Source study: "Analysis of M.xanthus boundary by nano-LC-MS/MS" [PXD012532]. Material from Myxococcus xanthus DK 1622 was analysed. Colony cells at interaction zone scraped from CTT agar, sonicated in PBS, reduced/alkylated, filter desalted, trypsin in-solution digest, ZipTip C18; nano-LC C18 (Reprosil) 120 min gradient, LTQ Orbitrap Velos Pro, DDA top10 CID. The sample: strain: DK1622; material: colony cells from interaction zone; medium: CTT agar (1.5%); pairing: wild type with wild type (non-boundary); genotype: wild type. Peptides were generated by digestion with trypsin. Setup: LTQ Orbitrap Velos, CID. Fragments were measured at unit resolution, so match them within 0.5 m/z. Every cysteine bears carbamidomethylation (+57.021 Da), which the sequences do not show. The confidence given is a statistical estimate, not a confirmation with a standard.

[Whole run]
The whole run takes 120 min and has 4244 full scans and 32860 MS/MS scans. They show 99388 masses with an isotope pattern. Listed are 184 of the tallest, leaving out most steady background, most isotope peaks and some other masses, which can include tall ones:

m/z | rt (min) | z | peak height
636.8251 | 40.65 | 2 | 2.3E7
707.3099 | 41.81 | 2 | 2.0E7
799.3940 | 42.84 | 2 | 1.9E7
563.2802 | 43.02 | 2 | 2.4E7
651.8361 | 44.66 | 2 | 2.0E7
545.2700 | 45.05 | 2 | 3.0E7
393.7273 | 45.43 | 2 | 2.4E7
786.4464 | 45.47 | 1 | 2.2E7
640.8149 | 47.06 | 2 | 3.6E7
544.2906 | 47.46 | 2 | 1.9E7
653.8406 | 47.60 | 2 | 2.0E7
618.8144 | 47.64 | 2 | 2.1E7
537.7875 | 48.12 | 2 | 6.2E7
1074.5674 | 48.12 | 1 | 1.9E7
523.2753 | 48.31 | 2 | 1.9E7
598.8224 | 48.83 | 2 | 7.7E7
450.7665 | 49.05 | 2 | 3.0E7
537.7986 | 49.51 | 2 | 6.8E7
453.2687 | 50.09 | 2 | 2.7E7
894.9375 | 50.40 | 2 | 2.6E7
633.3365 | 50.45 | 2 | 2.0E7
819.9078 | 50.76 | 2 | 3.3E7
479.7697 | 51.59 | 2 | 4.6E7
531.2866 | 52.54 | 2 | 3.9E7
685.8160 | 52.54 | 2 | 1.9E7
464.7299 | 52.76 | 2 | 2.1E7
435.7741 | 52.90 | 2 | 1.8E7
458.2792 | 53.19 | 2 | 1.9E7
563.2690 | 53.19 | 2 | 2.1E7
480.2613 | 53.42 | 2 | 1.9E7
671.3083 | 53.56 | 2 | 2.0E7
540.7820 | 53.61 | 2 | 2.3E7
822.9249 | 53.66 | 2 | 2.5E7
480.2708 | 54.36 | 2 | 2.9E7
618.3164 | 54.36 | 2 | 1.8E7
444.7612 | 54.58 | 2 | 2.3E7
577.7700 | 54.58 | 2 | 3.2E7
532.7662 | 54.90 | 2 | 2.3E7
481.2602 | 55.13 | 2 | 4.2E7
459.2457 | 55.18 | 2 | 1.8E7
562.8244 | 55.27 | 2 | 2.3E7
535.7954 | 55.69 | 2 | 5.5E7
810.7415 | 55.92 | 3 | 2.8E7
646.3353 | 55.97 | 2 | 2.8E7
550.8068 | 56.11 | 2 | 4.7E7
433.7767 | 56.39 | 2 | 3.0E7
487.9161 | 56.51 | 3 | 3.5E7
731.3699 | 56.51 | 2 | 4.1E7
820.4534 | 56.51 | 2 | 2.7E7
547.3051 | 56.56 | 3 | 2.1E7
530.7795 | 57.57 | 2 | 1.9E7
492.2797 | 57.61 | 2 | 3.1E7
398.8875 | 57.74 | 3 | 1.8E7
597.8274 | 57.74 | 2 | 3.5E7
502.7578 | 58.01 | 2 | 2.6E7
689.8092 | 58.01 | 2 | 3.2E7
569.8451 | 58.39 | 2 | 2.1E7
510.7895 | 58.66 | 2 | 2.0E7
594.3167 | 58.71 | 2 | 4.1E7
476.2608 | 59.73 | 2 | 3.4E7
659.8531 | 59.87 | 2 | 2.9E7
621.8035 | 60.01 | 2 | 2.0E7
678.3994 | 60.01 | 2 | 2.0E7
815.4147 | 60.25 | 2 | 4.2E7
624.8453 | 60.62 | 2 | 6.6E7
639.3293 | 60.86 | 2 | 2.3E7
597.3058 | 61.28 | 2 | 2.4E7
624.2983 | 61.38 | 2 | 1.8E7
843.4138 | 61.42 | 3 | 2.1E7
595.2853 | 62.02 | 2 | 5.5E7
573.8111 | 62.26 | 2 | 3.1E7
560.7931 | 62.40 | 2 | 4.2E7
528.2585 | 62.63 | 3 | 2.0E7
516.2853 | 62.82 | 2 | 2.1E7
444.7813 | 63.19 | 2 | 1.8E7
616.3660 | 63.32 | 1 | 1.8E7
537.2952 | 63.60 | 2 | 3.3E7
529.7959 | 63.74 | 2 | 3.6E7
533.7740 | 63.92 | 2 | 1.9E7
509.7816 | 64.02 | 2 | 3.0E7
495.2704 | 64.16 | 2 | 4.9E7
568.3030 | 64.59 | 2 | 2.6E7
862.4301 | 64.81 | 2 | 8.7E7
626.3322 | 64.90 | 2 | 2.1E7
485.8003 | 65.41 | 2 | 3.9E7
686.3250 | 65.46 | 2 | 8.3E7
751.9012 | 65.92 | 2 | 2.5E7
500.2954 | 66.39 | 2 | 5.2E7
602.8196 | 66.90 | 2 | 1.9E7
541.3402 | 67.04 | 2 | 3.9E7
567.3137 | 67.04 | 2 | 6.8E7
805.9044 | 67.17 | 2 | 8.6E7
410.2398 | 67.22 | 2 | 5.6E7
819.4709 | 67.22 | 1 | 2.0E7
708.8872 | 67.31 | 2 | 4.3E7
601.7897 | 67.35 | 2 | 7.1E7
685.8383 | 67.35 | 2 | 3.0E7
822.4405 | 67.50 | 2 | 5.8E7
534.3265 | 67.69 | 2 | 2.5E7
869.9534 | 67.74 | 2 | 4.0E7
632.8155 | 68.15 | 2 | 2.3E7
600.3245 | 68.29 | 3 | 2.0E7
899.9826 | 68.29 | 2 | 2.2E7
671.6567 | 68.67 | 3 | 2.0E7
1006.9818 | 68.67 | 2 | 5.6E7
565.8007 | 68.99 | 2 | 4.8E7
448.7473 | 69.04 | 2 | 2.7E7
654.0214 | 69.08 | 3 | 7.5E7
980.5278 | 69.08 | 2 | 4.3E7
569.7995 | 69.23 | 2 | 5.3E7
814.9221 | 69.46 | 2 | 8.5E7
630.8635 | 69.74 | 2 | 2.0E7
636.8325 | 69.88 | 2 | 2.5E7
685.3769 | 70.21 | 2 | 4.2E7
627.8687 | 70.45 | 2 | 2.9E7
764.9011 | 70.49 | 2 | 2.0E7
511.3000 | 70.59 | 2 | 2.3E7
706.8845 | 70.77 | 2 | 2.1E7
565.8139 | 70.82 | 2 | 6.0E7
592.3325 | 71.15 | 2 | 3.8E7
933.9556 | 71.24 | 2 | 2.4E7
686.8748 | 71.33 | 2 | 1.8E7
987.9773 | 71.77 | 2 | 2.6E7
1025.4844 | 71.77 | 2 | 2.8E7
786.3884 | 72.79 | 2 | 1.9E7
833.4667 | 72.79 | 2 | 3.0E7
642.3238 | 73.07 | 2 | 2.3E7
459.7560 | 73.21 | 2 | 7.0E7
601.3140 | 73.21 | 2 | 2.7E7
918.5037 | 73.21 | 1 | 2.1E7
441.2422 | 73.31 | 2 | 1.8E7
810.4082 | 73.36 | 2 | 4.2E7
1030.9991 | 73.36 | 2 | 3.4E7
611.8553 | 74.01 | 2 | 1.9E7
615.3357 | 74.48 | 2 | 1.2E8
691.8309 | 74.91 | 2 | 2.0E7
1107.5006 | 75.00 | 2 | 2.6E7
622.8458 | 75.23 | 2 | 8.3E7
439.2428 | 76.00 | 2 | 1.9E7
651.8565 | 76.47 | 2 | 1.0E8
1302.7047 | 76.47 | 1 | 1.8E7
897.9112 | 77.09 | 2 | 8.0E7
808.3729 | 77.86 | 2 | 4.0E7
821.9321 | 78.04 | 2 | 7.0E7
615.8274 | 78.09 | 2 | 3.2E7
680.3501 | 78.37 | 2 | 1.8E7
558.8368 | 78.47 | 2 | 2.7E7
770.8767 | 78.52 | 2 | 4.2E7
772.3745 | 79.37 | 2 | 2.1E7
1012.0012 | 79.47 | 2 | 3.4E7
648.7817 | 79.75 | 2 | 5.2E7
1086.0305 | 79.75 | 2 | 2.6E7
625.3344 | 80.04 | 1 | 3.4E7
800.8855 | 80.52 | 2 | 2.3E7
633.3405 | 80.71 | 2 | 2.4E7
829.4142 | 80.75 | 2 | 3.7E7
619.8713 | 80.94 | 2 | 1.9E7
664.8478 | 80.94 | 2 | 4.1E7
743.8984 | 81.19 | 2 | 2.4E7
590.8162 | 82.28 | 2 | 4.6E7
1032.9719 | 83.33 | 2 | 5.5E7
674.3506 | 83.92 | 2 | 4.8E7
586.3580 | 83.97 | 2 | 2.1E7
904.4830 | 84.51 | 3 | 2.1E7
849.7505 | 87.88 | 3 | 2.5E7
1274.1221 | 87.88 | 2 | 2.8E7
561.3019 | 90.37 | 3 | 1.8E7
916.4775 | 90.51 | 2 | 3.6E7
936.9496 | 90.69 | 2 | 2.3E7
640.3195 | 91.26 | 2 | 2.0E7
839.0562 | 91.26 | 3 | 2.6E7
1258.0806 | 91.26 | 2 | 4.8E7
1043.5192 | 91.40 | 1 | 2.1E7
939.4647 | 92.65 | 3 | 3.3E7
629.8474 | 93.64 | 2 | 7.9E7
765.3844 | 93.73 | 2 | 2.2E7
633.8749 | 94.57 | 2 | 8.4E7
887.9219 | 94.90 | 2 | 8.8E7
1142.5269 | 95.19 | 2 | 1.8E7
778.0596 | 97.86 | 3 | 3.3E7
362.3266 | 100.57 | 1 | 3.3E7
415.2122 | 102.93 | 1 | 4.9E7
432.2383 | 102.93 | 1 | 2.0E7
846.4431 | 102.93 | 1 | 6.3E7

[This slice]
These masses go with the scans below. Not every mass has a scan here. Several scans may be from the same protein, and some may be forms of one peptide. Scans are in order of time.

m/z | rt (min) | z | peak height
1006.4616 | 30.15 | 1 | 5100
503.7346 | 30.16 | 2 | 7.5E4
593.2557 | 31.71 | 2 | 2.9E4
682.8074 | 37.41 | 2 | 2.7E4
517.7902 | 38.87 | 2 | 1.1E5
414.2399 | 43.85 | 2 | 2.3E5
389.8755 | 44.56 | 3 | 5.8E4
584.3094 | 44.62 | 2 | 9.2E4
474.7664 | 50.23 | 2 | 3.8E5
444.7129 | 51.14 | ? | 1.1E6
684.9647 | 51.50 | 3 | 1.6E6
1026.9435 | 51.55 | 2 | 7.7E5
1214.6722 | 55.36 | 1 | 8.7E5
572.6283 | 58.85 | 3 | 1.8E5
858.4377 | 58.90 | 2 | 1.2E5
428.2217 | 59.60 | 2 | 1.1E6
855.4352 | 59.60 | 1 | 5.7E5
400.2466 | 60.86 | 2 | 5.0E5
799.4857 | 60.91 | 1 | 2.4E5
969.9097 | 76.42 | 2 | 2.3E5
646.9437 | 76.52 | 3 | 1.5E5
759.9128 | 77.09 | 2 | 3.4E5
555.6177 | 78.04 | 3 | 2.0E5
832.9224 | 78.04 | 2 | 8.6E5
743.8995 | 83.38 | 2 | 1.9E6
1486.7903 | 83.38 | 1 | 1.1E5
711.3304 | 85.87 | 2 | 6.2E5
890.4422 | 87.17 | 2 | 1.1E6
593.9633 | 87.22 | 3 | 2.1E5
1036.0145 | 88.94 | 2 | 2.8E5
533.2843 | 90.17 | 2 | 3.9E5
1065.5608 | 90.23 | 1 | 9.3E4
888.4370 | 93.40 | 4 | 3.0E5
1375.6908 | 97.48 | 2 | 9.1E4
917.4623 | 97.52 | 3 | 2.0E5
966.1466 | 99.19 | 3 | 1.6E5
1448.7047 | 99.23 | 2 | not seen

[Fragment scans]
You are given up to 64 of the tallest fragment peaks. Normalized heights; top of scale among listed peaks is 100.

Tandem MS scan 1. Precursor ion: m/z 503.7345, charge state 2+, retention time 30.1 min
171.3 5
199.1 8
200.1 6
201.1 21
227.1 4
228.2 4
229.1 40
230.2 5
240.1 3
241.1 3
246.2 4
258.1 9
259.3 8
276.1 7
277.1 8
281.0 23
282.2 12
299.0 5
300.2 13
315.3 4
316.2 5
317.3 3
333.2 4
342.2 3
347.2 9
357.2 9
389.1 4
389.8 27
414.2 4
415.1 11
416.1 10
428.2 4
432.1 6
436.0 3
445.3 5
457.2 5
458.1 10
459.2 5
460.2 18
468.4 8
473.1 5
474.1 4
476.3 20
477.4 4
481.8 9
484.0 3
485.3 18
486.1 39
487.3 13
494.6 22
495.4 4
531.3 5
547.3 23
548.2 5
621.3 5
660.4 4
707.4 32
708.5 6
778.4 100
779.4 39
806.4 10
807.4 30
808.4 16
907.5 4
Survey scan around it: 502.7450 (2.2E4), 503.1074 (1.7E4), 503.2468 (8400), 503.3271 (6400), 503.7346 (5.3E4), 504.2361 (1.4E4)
Match: VEACAETAR
Posterior probability: 0.99
Alternatives: nothing close
Annotation: y2 at 246.2, y3 at 347.2, y4 at 476.3, y5 at 547.3, y6 at 707.4, y7 at 778.4, y7^2 at 389.8, y8 at 907.5, b2 at 229.1, b3 at 300.2, b4 at 460.2, b5 at 531.3, b6 at 660.4, a2 at 201.1, p-H2O^2 at 494.6, y4 13C at 477.4, y5 13C at 548.2, y6 13C at 708.5, y7 13C at 779.4

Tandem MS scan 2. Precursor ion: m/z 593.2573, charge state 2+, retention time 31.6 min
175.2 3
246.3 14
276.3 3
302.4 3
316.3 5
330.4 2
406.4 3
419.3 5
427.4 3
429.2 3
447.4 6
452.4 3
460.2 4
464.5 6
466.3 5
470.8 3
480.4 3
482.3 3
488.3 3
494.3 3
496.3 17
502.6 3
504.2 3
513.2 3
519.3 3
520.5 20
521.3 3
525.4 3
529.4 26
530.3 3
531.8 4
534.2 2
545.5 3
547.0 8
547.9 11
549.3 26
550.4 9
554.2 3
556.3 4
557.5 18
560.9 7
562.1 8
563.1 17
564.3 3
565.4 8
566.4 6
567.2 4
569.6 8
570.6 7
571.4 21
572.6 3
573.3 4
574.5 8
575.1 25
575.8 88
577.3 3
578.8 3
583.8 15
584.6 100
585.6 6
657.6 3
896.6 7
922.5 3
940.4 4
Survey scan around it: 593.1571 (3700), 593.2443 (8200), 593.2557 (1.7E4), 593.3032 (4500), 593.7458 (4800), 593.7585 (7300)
Match: not identified

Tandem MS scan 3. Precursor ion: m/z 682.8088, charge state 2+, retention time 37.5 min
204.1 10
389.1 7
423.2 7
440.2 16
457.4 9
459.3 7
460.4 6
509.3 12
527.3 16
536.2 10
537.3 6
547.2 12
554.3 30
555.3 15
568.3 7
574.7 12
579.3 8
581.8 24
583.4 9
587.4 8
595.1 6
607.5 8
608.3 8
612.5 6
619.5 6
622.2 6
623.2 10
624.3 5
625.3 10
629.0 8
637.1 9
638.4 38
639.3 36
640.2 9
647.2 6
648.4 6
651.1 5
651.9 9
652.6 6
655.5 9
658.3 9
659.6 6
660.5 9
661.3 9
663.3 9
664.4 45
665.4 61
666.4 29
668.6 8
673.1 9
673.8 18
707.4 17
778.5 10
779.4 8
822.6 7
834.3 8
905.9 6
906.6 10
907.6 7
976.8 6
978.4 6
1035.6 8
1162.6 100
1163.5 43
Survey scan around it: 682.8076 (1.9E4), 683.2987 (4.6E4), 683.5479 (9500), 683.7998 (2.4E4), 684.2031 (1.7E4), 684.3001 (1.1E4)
Against scan 1, the neutral mass is about 358.15 Da heavier. Shared peaks include that scan's y5, y6 and y7. Shifted by that mass: scan 1's b2 to 587.4 (b5 here), b3 to 658.3 (b6 here).
Match: SDRVEACAETAR
Posterior probability: 0.90
Alternatives: nothing close
Annotation: y5 at 547.2, y6 at 707.4, y7 at 778.5, y10 at 1162.6, y10^2 at 581.8, b5 at 587.4, b6 at 658.3, y4-NH3 at 459.3, b4-H2O at 440.2, p-H2O^2 at 673.8, y10 13C at 1163.5

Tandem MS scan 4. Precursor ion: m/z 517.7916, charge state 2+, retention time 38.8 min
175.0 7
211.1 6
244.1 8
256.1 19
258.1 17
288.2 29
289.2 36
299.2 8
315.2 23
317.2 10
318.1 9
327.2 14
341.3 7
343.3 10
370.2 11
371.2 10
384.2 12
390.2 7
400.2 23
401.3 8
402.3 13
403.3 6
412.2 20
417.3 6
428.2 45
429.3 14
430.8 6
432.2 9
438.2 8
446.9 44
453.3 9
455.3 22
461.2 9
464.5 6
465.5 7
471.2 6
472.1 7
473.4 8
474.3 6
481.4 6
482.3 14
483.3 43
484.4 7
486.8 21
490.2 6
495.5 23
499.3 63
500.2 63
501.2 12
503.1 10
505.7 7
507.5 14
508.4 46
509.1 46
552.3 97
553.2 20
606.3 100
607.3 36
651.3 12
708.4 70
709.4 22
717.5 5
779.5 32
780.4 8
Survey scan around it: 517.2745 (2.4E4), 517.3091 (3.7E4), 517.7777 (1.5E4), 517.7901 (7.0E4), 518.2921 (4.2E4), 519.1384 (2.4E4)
Match: AALAGVPHGGGK
Posterior probability: 0.99
Alternatives: nothing close
Annotation: y5 at 455.3, y6 at 552.3, y7 at 651.3, y8 at 708.4, y9 at 779.5, y9^2 at 390.2, y10^2 at 446.9, y11^2 at 482.3, b3 at 256.1, b4 at 327.2, b5 at 384.2, b6 at 483.3, b8 at 717.5, y3-NH3 at 244.1, y5-NH3 at 438.2, a4 at 299.2, p-H2O^2 at 509.1, b6 13C at 484.4, y6 13C at 553.2, y8 13C at 709.4, y9 13C at 780.4

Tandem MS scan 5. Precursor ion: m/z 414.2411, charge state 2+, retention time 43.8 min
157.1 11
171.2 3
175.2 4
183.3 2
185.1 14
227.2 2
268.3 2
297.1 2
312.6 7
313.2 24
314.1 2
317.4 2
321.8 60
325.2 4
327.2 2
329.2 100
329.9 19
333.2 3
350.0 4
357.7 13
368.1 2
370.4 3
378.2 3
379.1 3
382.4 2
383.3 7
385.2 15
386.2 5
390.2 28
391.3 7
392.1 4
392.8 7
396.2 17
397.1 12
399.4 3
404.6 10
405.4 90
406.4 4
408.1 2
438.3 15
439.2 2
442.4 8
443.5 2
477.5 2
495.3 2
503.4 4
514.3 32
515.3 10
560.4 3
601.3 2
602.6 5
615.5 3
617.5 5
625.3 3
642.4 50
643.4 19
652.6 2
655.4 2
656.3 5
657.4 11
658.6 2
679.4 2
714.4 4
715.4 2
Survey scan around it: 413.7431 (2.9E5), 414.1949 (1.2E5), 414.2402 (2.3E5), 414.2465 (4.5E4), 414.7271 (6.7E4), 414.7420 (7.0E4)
Match: LGPGLGGTR
Posterior probability: 0.99
Alternatives: nothing close
Annotation: y1 at 175.2, y3 at 333.2, y4 at 390.2, y5 at 503.4, y6 at 560.4, y7 at 657.4, y7^2 at 329.2, y8 at 714.4, y8^2 at 357.7, b2 at 171.2, b3 at 268.3, b4 at 325.2, b5 at 438.3, b6 at 495.3, y1-H2O at 157.1, p-H2O^2 at 405.4, y4 13C at 391.3, b5 13C at 439.2, y7 13C at 658.6

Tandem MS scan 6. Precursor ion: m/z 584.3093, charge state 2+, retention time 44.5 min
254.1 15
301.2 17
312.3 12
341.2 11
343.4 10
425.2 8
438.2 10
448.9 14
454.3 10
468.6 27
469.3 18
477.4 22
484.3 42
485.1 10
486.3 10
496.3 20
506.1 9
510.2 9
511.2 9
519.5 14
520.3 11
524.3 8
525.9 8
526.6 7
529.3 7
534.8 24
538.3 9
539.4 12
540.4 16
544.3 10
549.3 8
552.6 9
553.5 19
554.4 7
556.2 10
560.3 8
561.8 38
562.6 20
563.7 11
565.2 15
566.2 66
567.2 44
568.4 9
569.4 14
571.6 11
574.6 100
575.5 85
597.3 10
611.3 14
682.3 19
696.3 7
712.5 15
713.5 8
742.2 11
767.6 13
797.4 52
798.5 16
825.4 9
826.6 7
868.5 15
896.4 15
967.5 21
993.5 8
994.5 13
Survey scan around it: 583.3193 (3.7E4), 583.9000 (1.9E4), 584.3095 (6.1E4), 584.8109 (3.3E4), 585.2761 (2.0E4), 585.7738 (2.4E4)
Match: VTAVDADALHR
Posterior probability: 0.99
Alternatives: nothing close
Annotation: y2 at 312.3, y3 at 425.2, y4 at 496.3, y5 at 611.3, y6 at 682.3, y7 at 797.4, y8 at 896.4, y8^2 at 448.9, y9 at 967.5, y9^2 at 484.3, y10^2 at 534.8, b10 at 993.5, y10-H2O^2 at 525.9, b3-H2O at 254.1, b6-H2O at 539.4, a6 at 529.3, y7 13C at 798.5

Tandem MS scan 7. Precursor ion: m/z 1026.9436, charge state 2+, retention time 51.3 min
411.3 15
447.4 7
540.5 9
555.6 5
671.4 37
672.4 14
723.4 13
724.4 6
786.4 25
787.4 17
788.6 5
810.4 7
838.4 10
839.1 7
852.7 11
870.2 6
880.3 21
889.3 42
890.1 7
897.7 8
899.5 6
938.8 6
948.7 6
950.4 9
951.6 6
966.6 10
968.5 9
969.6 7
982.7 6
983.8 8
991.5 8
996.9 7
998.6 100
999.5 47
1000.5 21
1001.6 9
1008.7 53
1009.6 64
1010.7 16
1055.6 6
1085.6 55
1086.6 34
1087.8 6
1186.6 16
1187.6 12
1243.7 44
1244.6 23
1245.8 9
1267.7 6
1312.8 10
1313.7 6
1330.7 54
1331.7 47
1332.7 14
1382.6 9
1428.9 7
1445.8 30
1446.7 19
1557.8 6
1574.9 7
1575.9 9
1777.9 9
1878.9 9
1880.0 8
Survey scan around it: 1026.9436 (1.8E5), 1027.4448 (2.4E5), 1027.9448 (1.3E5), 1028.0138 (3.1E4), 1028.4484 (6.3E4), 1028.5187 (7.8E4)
Match: YITTEDSGTSPDDMEHVR
Posterior probability: 0.99
Alternatives: nothing close
Annotation: y3 at 411.3, y4 at 540.5, y5 at 671.4, y6 at 786.4, y8 at 998.6, y9 at 1085.6, y10 at 1186.6, y11 at 1243.7, y12 at 1330.7, y13 at 1445.8, y14 at 1574.9, y15^2 at 838.4, y16^2 at 889.3, b6 at 723.4, b7 at 810.4, b9 at 968.5, b10 at 1055.6, b12 at 1267.7, b13 at 1382.6, b17 at 1878.9, y12-H2O at 1312.8, y14-NH3 at 1557.8, y5 13C at 672.4, b6 13C at 724.4, y8 13C at 999.5, y9 13C at 1086.6, y10 13C at 1187.6, y11 13C at 1244.6, y12 13C at 1331.7, y13 13C at 1446.7, b17 13C at 1880.0

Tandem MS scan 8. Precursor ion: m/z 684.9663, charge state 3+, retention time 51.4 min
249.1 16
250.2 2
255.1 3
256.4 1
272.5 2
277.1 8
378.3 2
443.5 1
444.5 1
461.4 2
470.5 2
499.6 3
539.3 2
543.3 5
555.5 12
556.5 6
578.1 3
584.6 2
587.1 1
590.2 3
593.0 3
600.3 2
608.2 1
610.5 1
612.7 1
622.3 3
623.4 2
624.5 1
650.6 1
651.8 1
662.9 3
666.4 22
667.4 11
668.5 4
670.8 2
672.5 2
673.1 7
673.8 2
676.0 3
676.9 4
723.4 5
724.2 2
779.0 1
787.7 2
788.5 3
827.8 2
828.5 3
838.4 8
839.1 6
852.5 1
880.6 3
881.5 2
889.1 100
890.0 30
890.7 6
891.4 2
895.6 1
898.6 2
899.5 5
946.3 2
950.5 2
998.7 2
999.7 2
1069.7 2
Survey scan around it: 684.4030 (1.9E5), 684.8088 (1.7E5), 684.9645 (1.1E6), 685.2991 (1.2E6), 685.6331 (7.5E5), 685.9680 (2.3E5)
Match: YITTEDSGTSPDDMEHVR
Posterior probability: 0.99
Alternatives: nothing close
Annotation: y9^2 at 543.3, y11^2 at 622.3, y14^2 at 787.7, y15^2 at 838.4, y16^2 at 889.1, b2 at 277.1, b5-H2O at 590.2, a2 at 249.1

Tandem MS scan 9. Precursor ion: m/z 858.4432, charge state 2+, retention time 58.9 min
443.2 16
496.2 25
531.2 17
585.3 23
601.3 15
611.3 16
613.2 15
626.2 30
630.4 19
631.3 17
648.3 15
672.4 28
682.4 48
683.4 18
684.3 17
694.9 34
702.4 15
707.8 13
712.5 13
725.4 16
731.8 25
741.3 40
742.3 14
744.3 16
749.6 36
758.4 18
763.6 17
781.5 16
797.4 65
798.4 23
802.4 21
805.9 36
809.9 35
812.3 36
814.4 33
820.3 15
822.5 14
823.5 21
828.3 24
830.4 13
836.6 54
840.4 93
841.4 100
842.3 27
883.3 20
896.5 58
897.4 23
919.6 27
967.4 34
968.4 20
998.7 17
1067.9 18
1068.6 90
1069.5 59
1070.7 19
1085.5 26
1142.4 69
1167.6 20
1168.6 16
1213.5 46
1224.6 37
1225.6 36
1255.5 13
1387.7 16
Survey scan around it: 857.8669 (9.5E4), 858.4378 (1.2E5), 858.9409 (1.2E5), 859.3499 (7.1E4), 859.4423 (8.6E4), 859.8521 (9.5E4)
Relative to scan 6, this peptide measures about 548.27 Da heavier. Shared peaks include that scan's y4, y5, y6, y7, y8 and y9. Moved by the same mass, divided by the ion's charge: that scan's y9^2 to 758.4 (y14^2 here).
Match: VTQYGVTAVDADALHR
Posterior probability: 0.99
Alternatives: nothing close
Annotation: y4 at 496.2, y5 at 611.3, y6 at 682.4, y7 at 797.4, y8 at 896.5, y9 at 967.4, y10 at 1068.6, y11 at 1167.6, y12 at 1224.6, y13 at 1387.7, y14^2 at 758.4, b6 at 648.3, b8 at 820.3, b9 at 919.6, b5-H2O at 531.2, b6-H2O at 630.4, b8-H2O at 802.4, y6 13C at 683.4, y7 13C at 798.4, y8 13C at 897.4, y9 13C at 968.4, y10 13C at 1069.5, y11 13C at 1168.6

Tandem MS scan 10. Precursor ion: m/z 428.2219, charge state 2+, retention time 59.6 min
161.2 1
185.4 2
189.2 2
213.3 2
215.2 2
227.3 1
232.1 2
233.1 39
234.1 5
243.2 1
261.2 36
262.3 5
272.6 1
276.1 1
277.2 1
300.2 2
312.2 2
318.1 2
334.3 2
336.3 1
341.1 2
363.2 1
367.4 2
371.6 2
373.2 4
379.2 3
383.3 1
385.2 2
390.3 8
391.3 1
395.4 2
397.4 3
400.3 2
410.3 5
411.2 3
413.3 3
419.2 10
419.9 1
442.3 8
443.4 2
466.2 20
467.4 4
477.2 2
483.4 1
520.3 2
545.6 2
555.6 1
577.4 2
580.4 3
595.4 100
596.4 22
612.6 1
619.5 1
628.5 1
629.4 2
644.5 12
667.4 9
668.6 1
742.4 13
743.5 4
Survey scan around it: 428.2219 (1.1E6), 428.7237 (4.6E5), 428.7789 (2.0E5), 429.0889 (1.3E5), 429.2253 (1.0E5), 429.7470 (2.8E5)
Match: IFESFGR
Posterior probability: 0.99
Alternatives: nothing close
Annotation: y2 at 232.1, y3 at 379.2, y4 at 466.2, y5 at 595.4, y6 at 742.4, b2 at 261.2, b3 at 390.3, b4 at 477.2, y5-H2O at 577.4, b3-NH3 at 373.2, a2 at 233.1, p-H2O^2 at 419.2, b3 13C at 391.3, y4 13C at 467.4, y5 13C at 596.4, y6 13C at 743.5

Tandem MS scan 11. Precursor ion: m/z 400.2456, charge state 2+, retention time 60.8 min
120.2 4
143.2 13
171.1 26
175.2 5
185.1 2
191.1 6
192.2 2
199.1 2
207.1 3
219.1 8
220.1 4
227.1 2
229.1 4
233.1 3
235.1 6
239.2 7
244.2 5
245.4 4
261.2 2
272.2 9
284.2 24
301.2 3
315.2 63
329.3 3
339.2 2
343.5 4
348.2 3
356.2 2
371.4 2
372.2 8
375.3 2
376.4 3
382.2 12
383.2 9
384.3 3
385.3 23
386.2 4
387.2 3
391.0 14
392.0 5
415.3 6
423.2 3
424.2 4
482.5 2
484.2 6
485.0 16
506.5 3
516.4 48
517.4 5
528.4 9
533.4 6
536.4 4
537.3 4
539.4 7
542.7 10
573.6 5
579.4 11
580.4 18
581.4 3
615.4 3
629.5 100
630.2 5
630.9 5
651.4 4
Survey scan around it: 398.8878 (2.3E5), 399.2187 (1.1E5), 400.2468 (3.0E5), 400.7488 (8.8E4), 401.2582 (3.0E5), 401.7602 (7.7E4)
Match: AVIMLPR
Posterior probability: 0.98
Alternatives: nothing close
Annotation: y1 at 175.2, y2 at 272.2, y3 at 385.3, y4 at 516.4, y5 at 629.5, y5^2 at 315.2, b2 at 171.1, b3 at 284.2, b4 at 415.3, b5 at 528.4, a2 at 143.2, y3 13C at 386.2, y4 13C at 517.4

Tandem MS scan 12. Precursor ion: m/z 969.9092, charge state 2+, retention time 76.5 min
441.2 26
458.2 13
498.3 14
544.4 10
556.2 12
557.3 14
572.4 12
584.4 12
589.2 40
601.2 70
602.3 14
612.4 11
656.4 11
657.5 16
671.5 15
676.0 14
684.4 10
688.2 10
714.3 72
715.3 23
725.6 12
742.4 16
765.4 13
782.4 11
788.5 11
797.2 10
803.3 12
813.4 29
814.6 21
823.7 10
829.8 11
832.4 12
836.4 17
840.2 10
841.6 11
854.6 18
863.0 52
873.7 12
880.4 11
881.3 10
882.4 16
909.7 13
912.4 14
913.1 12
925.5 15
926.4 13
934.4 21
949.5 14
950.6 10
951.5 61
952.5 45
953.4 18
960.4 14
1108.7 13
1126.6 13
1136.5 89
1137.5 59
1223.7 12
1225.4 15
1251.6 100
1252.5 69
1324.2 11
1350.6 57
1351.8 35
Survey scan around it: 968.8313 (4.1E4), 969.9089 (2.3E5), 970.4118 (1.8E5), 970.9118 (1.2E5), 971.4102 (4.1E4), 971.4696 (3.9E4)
Match: DVMNEVDYCVLCHER
Posterior probability: 0.99
Alternatives: nothing close
Annotation: y3 at 441.2, y4 at 601.2, y5 at 714.3, y6 at 813.4, y8 at 1136.5, y9 at 1251.6, y10 at 1350.6, y10^2 at 676.0, y13^2 at 863.0, y14^2 at 912.4, b5 at 589.2, b6 at 688.2, b7 at 803.3, b10 at 1225.4, y4 13C at 602.3, y5 13C at 715.3, y8 13C at 1137.5, y9 13C at 1252.5, y10 13C at 1351.8

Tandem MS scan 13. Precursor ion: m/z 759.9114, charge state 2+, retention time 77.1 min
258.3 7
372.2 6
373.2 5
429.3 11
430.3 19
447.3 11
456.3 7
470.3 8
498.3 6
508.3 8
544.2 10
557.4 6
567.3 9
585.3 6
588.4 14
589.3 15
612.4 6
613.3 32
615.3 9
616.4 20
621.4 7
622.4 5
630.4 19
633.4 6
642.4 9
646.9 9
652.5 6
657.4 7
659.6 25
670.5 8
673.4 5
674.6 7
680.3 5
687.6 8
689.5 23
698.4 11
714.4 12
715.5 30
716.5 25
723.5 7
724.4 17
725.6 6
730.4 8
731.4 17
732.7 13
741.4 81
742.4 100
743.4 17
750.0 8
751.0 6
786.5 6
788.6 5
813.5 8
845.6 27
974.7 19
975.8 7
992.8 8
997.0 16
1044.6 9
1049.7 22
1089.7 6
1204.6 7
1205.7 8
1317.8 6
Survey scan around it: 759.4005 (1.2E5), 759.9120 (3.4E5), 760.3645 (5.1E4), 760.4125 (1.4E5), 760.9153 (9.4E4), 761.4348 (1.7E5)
Match: LLNEGFGVTGVDGLK
Posterior probability: 0.99
Alternatives: nothing close
Annotation: y6 at 588.4, y7 at 689.5, y8 at 788.6, y9 at 845.6, y11 at 1049.7, y13^2 at 646.9, b4 at 470.3, b6 at 674.6, b7 at 731.4, y10-H2O at 974.7, b6-NH3 at 657.4, b7-NH3 at 714.4, b8-NH3 at 813.5, y10-H2O 13C at 975.8

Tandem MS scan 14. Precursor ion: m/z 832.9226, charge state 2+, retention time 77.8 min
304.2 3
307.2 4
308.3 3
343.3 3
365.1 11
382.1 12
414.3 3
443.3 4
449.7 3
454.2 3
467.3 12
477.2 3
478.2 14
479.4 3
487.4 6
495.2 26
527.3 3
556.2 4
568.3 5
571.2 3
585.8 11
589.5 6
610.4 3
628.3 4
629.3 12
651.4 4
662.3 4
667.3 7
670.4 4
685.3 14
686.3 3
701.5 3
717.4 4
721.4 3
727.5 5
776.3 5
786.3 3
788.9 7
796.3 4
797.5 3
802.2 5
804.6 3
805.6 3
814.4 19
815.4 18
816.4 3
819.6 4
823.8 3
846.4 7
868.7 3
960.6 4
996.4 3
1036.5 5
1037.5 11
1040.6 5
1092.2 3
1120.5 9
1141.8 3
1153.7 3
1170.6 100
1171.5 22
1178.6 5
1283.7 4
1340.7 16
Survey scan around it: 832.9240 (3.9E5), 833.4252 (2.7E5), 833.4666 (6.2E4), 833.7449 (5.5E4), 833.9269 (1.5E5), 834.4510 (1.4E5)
Match: NPLGIPLNGCPLDER
Posterior probability: 0.99
Alternatives: nothing close
Annotation: y2 at 304.2, y5 at 629.3, y7 at 846.4, y10 at 1170.6, y10^2 at 585.8, y11 at 1283.7, y12 at 1340.7, b4 at 382.1, b5 at 495.2, b8 at 819.6, b10 at 1036.5, b3-H2O at 307.2, b4-NH3 at 365.1, b5-H2O at 477.2, b5-NH3 at 478.2, a5 at 467.3, p-H2O^2 at 823.8, y10 13C at 1171.5

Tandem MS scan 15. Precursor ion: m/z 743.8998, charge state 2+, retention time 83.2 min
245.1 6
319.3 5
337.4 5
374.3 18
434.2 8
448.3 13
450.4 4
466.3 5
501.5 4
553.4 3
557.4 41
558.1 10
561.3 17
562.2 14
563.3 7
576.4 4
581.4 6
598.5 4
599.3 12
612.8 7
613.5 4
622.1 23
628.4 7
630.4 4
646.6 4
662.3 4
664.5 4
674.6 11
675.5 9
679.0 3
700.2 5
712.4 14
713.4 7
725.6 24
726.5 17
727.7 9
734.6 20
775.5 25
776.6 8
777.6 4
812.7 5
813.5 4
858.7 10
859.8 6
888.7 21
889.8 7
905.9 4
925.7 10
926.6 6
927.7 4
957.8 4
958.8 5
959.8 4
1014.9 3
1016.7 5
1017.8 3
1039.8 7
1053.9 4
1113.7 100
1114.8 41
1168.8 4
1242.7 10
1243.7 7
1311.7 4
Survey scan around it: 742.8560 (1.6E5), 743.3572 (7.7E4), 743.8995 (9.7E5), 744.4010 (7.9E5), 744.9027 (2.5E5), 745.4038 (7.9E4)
Match: LMEPGALTLIESGR
Posterior probability: 0.99
Alternatives: nothing close
Annotation: y3 at 319.3, y4 at 448.3, y5 at 561.3, y6 at 674.6, y7 at 775.5, y8 at 888.7, y10 at 1016.7, y11 at 1113.7, y11^2 at 557.4, y12 at 1242.7, y12^2 at 622.1, b2 at 245.1, b3 at 374.3, b6 at 599.3, b7 at 712.4, b8 at 813.5, b9 at 926.6, b11 at 1168.8, b6-H2O at 581.4, b7 13C at 713.4, y7 13C at 776.6, y8 13C at 889.8, b9 13C at 927.7, y10 13C at 1017.8, y11 13C at 1114.8, y12 13C at 1243.7

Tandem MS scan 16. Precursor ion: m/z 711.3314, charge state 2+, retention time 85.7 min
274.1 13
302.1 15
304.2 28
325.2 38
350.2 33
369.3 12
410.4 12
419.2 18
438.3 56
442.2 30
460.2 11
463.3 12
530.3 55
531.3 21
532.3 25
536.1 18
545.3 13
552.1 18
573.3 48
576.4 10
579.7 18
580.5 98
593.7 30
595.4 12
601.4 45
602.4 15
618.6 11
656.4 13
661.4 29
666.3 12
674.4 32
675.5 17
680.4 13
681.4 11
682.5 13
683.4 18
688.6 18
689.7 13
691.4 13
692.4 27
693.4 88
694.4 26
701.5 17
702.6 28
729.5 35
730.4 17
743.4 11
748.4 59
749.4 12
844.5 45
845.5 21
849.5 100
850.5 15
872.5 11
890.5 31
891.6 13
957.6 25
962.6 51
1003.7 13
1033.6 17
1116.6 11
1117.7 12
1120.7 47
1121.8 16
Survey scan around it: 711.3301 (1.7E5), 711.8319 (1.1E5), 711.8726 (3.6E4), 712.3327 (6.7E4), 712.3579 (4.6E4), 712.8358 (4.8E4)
Match: DWSALTSELDER
Posterior probability: 0.99
Alternatives: nothing close
Annotation: y2 at 304.2, y3 at 419.2, y4 at 532.3, y5 at 661.4, y6 at 748.4, y7 at 849.5, y8 at 962.6, y9 at 1033.6, y10 at 1120.7, b2 at 302.1, b4 at 460.2, b5 at 573.3, b6 at 674.4, b8 at 890.5, b9 at 1003.7, b4-H2O at 442.2, b6-H2O at 656.4, b7-H2O at 743.4, b8-H2O at 872.5, a2 at 274.1, a5 at 545.3, p-H2O^2 at 702.6, b6 13C at 675.5, y6 13C at 749.4, y7 13C at 850.5, b8 13C at 891.6, y10 13C at 1121.8

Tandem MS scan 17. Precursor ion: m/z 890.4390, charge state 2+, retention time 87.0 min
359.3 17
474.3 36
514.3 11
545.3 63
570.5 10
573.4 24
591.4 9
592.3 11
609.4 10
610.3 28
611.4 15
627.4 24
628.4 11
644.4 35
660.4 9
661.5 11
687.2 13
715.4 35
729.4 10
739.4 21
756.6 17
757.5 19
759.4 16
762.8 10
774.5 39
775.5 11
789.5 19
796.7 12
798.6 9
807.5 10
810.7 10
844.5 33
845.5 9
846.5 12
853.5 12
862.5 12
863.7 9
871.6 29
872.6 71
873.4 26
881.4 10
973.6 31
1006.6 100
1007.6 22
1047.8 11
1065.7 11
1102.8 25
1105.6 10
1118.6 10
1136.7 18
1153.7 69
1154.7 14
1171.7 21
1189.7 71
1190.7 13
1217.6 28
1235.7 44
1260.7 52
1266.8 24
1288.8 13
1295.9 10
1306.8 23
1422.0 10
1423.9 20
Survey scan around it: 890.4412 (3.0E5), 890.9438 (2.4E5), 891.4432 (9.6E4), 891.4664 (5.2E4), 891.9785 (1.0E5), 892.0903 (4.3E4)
Match: ALATYASEEEAVADALR
Posterior probability: 0.99
Alternatives: nothing close
Annotation: y3 at 359.3, y4 at 474.3, y5 at 545.3, y6 at 644.4, y7 at 715.4, y8 at 844.5, y9 at 973.6, y11 at 1189.7, y12 at 1260.7, y13 at 1423.9, y15^2 at 798.6, b6 at 591.4, b8 at 807.5, b11 at 1136.7, b12 at 1235.7, b13 at 1306.8, b6-H2O at 573.4, b7-H2O at 660.4, b8-H2O at 789.5, b11-H2O at 1118.6, b12-H2O at 1217.6, b13-H2O at 1288.8, p-H2O^2 at 881.4, y8 13C at 845.5, y11 13C at 1190.7

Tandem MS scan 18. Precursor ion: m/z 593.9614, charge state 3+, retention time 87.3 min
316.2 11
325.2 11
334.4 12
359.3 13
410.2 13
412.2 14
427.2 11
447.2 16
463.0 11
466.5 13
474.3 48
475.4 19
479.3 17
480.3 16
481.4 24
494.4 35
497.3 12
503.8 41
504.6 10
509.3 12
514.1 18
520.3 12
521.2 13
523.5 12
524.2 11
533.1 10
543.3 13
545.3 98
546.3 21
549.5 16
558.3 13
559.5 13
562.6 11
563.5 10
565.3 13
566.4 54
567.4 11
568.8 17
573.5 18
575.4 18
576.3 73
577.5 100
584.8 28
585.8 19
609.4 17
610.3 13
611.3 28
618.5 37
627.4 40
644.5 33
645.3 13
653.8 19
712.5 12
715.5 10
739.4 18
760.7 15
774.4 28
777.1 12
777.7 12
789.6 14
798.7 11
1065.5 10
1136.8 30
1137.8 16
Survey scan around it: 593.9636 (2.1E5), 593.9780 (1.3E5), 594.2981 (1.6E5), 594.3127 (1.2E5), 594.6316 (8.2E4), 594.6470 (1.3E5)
Same neutral mass as scan 17, in a different charge state and at about the same time. Shared peaks include that scan's y3, y4, y5, y6, y7 and y15^2.
Match: ALATYASEEEAVADALR
Posterior probability: 0.99
Alternatives: nothing close
Annotation: y3 at 359.3, y4 at 474.3, y5 at 545.3, y6 at 644.5, y7 at 715.5, y13^2 at 712.5, y15^2 at 798.7, b5 at 520.3, b10 at 1065.5, b11^2 at 568.8, b12^2 at 618.5, b13^2 at 653.8, y6-NH3 at 627.4, y4 13C at 475.4, y5 13C at 546.3, y6 13C at 645.3

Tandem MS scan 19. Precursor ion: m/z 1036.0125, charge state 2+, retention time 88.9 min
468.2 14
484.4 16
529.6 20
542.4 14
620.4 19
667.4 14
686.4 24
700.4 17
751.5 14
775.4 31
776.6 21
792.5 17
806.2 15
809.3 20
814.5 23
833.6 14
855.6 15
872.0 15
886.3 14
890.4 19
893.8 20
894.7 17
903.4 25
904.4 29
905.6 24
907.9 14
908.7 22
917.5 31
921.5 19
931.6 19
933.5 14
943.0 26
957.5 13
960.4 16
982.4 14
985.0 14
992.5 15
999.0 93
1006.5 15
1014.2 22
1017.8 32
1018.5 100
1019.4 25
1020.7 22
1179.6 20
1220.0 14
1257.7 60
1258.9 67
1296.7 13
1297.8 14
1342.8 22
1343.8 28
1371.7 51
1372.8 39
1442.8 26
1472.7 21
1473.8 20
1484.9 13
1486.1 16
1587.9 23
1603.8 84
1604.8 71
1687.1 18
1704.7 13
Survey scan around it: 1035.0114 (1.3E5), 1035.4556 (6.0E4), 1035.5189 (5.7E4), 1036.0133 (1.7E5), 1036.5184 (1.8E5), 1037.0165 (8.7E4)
Match: VWVSDINPASVQHAVTQYG
Posterior probability: 0.99
Alternatives: nothing close
Annotation: y4 at 468.2, y7 at 775.4, y8 at 903.4, y12 at 1257.7, y13 at 1371.7, y13^2 at 686.4, y17^2 at 893.8, b6 at 700.4, b7 at 814.5, b12 at 1296.7, b15 at 1603.8, y6-H2O or y12-H2O^2 at 620.4, y13 13C at 1372.8, b15 13C at 1604.8

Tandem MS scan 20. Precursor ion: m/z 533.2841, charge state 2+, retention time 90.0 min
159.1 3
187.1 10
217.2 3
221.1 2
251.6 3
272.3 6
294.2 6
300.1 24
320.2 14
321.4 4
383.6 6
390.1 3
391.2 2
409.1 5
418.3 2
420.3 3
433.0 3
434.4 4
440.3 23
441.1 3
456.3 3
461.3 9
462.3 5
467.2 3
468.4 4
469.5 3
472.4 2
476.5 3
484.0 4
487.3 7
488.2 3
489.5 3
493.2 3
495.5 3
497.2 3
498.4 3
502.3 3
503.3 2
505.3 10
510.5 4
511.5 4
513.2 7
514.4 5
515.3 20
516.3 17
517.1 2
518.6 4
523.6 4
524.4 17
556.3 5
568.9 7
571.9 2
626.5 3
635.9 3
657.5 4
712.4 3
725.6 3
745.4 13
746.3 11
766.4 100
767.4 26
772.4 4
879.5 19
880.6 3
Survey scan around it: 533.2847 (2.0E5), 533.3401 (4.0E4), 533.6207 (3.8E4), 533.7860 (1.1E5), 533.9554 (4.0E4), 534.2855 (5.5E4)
Match: GELPLFDFK
Posterior probability: 0.99
Alternatives: nothing close
Annotation: y2 at 294.2, y4 at 556.3, y6 at 766.4, y7 at 879.5, y7^2 at 440.3, y8^2 at 505.3, b2 at 187.1, b3 at 300.1, b7 at 772.4, a2 at 159.1, p-H2O^2 at 524.4, y6 13C at 767.4, y7 13C at 880.6

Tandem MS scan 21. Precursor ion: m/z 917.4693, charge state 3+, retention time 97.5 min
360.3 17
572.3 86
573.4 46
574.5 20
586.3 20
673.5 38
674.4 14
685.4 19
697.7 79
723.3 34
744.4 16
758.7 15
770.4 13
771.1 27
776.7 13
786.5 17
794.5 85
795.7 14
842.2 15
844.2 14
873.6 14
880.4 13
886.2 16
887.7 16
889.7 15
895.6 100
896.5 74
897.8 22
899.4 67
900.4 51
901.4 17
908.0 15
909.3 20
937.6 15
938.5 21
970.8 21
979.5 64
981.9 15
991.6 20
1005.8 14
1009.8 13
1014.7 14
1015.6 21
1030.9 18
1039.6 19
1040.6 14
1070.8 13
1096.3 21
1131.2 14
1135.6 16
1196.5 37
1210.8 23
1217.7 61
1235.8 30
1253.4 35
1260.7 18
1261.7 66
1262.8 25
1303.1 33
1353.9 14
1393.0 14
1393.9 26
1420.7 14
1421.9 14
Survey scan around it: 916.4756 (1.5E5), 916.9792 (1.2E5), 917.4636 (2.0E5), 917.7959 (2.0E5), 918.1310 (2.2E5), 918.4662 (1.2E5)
Match: MEADIYAPCALGGAINDTTLSLLNVK
Posterior probability: 0.90
Alternatives: nothing close
Annotation: y3 at 360.3, y5 at 586.3, y6 at 673.5, y7 at 786.5, y8 at 887.7, y11 at 1217.7, y20^2 at 1014.7, y21^2 at 1096.3, b6 at 723.3, b7 at 794.5, b14 at 1420.7, b20^2 at 1039.6, b23^2 at 1196.5, b24^2 at 1253.4, b25^2 at 1303.1, y20-H2O^2 at 1005.8, y15^2 or b15-H2O^2 at 758.7, y6 13C at 674.4, b7 13C at 795.7, b14 13C at 1421.9

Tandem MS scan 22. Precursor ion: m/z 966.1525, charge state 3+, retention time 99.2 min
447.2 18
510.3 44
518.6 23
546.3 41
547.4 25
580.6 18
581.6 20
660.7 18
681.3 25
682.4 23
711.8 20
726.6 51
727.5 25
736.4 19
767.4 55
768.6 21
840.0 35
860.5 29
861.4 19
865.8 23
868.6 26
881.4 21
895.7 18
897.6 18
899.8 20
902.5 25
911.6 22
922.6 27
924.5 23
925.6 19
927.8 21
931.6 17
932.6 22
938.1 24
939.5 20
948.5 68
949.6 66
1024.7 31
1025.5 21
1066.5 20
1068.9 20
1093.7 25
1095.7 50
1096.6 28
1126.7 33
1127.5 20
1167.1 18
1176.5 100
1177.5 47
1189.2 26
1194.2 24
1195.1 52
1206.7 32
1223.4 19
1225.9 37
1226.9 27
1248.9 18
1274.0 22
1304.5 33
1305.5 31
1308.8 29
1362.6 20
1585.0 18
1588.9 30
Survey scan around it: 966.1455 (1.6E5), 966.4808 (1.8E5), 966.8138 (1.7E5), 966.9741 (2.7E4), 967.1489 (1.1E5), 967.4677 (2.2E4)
Match: GILYVPDYAANAGGLINVAQEWAGYDR
Posterior probability: 0.99
Alternatives: nothing close
Annotation: y4 at 510.3, y5 at 581.6, y6 at 767.4, y8 at 1024.7, y9 at 1095.7, y11 at 1308.8, y16^2 at 860.5, y22^2 at 1176.5, y23^2 at 1225.9, b4 at 447.2, b5 at 546.3, b14 at 1362.6, b16 at 1588.9, b23^2 at 1194.2, b25^2 at 1304.5, y6 13C at 768.6, y8 13C at 1025.5, y9 13C at 1096.6

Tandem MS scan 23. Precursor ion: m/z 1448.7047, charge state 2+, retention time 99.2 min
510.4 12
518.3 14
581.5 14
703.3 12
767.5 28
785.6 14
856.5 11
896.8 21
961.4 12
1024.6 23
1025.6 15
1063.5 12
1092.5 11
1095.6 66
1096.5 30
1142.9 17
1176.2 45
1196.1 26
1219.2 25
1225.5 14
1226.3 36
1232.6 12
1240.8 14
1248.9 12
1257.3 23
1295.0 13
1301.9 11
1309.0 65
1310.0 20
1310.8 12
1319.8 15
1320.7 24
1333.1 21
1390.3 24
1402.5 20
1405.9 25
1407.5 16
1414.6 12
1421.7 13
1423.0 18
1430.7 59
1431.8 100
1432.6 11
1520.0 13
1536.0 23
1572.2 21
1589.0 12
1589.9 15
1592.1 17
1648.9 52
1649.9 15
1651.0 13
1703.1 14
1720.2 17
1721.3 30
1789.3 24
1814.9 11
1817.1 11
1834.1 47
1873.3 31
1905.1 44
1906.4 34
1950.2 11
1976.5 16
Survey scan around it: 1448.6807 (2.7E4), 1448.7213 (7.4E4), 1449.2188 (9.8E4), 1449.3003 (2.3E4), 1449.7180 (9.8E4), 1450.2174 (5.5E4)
The same neutral mass as scan 22, at another charge and at about the same time. Recurring here: scan 22's b16, y4, y5, y6, y8, y9, y11 and y22^2.
Match: GILYVPDYAANAGGLINVAQEWAGYDR
Posterior probability: 0.90
Alternatives: nothing close
Annotation: y4 at 510.4, y5 at 581.5, y6 at 767.5, y8 at 1024.6, y9 at 1095.6, y11 at 1309.0, y12 at 1421.7, y14 at 1592.1, y15 at 1648.9, y16 at 1720.2, y17 at 1834.1, y18 at 1905.1, y22^2 at 1176.2, b10 at 1063.5, b12 at 1248.9, b16 at 1589.0, b17 at 1703.1, b19 at 1873.3, y17-NH3 at 1817.1, y8 13C at 1025.6, y9 13C at 1096.5, y11 13C at 1310.0, b16 13C at 1589.9, y15 13C at 1649.9

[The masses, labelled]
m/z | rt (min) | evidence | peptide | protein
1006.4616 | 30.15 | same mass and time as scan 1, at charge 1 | VEACAETAR | Uncharacterized protein (Q1DCK0)
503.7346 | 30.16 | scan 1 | VEACAETAR | Uncharacterized protein (Q1DCK0)
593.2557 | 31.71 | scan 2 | unknown | -
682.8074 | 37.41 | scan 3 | SDRVEACAETAR | Uncharacterized protein (Q1DCK0)
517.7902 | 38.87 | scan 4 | AALAGVPHGGGK | Glu/Leu/Phe/Val dehydrogenase family protein (Q1DDD9)
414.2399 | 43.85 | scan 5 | LGPGLGGTR | Glu/Leu/Phe/Val dehydrogenase family protein (Q1DDD9)
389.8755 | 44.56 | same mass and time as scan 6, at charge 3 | VTAVDADALHR | Glu/Leu/Phe/Val dehydrogenase family protein (Q1DDD9)
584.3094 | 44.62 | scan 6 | VTAVDADALHR | Glu/Leu/Phe/Val dehydrogenase family protein (Q1DDD9)
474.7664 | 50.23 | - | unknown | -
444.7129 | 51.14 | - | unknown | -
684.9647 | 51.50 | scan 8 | YITTEDSGTSPDDMEHVR | Glu/Leu/Phe/Val dehydrogenase family protein (Q1DDD9)
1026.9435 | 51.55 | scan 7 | YITTEDSGTSPDDMEHVR | Glu/Leu/Phe/Val dehydrogenase family protein (Q1DDD9)
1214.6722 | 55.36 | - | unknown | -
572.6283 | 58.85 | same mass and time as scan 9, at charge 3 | VTQYGVTAVDADALHR | Glu/Leu/Phe/Val dehydrogenase family protein (Q1DDD9)
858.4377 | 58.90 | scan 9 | VTQYGVTAVDADALHR | Glu/Leu/Phe/Val dehydrogenase family protein (Q1DDD9)
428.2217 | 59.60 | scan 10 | IFESFGR | Glu/Leu/Phe/Val dehydrogenase family protein (Q1DDD9)
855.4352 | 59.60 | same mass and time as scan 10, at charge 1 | IFESFGR | Glu/Leu/Phe/Val dehydrogenase family protein (Q1DDD9)
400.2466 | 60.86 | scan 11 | AVIMLPR | Glu/Leu/Phe/Val dehydrogenase family protein (Q1DDD9)
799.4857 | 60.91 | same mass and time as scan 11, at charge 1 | AVIMLPR | Glu/Leu/Phe/Val dehydrogenase family protein (Q1DDD9)
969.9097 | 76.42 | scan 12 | DVMNEVDYCVLCHER | FAD-binding FR-type domain-containing protein (Q1D1I7)
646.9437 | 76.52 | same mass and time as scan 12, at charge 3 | DVMNEVDYCVLCHER | FAD-binding FR-type domain-containing protein (Q1D1I7)
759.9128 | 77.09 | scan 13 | LLNEGFGVTGVDGLK | FAD-binding FR-type domain-containing protein (Q1D1I7)
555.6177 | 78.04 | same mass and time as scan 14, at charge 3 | NPLGIPLNGCPLDER | FAD-binding FR-type domain-containing protein (Q1D1I7)
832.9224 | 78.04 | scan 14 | NPLGIPLNGCPLDER | FAD-binding FR-type domain-containing protein (Q1D1I7)
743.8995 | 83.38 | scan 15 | LMEPGALTLIESGR | atpC
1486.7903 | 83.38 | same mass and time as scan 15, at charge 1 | LMEPGALTLIESGR | atpC
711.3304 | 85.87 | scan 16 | DWSALTSELDER | FAD-binding FR-type domain-containing protein (Q1D1I7)
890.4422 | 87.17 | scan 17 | ALATYASEEEAVADALR | Glu/Leu/Phe/Val dehydrogenase family protein (Q1DDD9)
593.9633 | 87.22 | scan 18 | ALATYASEEEAVADALR | Glu/Leu/Phe/Val dehydrogenase family protein (Q1DDD9)
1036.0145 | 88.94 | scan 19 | VWVSDINPASVQHAVTQYG | Glu/Leu/Phe/Val dehydrogenase family protein (Q1DDD9)
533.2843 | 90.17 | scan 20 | GELPLFDFK | FAD-binding FR-type domain-containing protein (Q1D1I7)
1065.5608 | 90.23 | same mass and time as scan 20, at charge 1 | GELPLFDFK | FAD-binding FR-type domain-containing protein (Q1D1I7)
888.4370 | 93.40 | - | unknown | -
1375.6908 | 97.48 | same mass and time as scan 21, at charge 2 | MEADIYAPCALGGAINDTTLSLLNVK | Glu/Leu/Phe/Val dehydrogenase family protein (Q1DDD9)
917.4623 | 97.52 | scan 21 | MEADIYAPCALGGAINDTTLSLLNVK | Glu/Leu/Phe/Val dehydrogenase family protein (Q1DDD9)
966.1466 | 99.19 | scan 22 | GILYVPDYAANAGGLINVAQEWAGYDR | Glu/Leu/Phe/Val dehydrogenase family protein (Q1DDD9)
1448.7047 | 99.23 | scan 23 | GILYVPDYAANAGGLINVAQEWAGYDR | Glu/Leu/Phe/Val dehydrogenase family protein (Q1DDD9)

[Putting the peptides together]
- Scans 1 and 3: 2 peptides of Uncharacterized protein (MXAN_1366, Q1DCK0). These scans cover residues 46-57 of its 165 residues.
- Scans 4, 5, 6, 7, 8, 9, 10, 11, 17, 18, 19, 21, 22 and 23: 11 peptides of Glu/Leu/Phe/Val dehydrogenase family protein (MXAN_1074, Q1DDD9). These scans cover residues 36-61, 70-88, 96-102, 111-128, 197-252 and 275-301 of its 343 residues.
- Scans 12, 13, 14, 16 and 20: 5 peptides of FAD-binding FR-type domain-containing protein (MXAN_5336, Q1D1I7). These scans cover residues 105-113, 309-323, 347-361, 474-488 and 509-520 of its 1259 residues.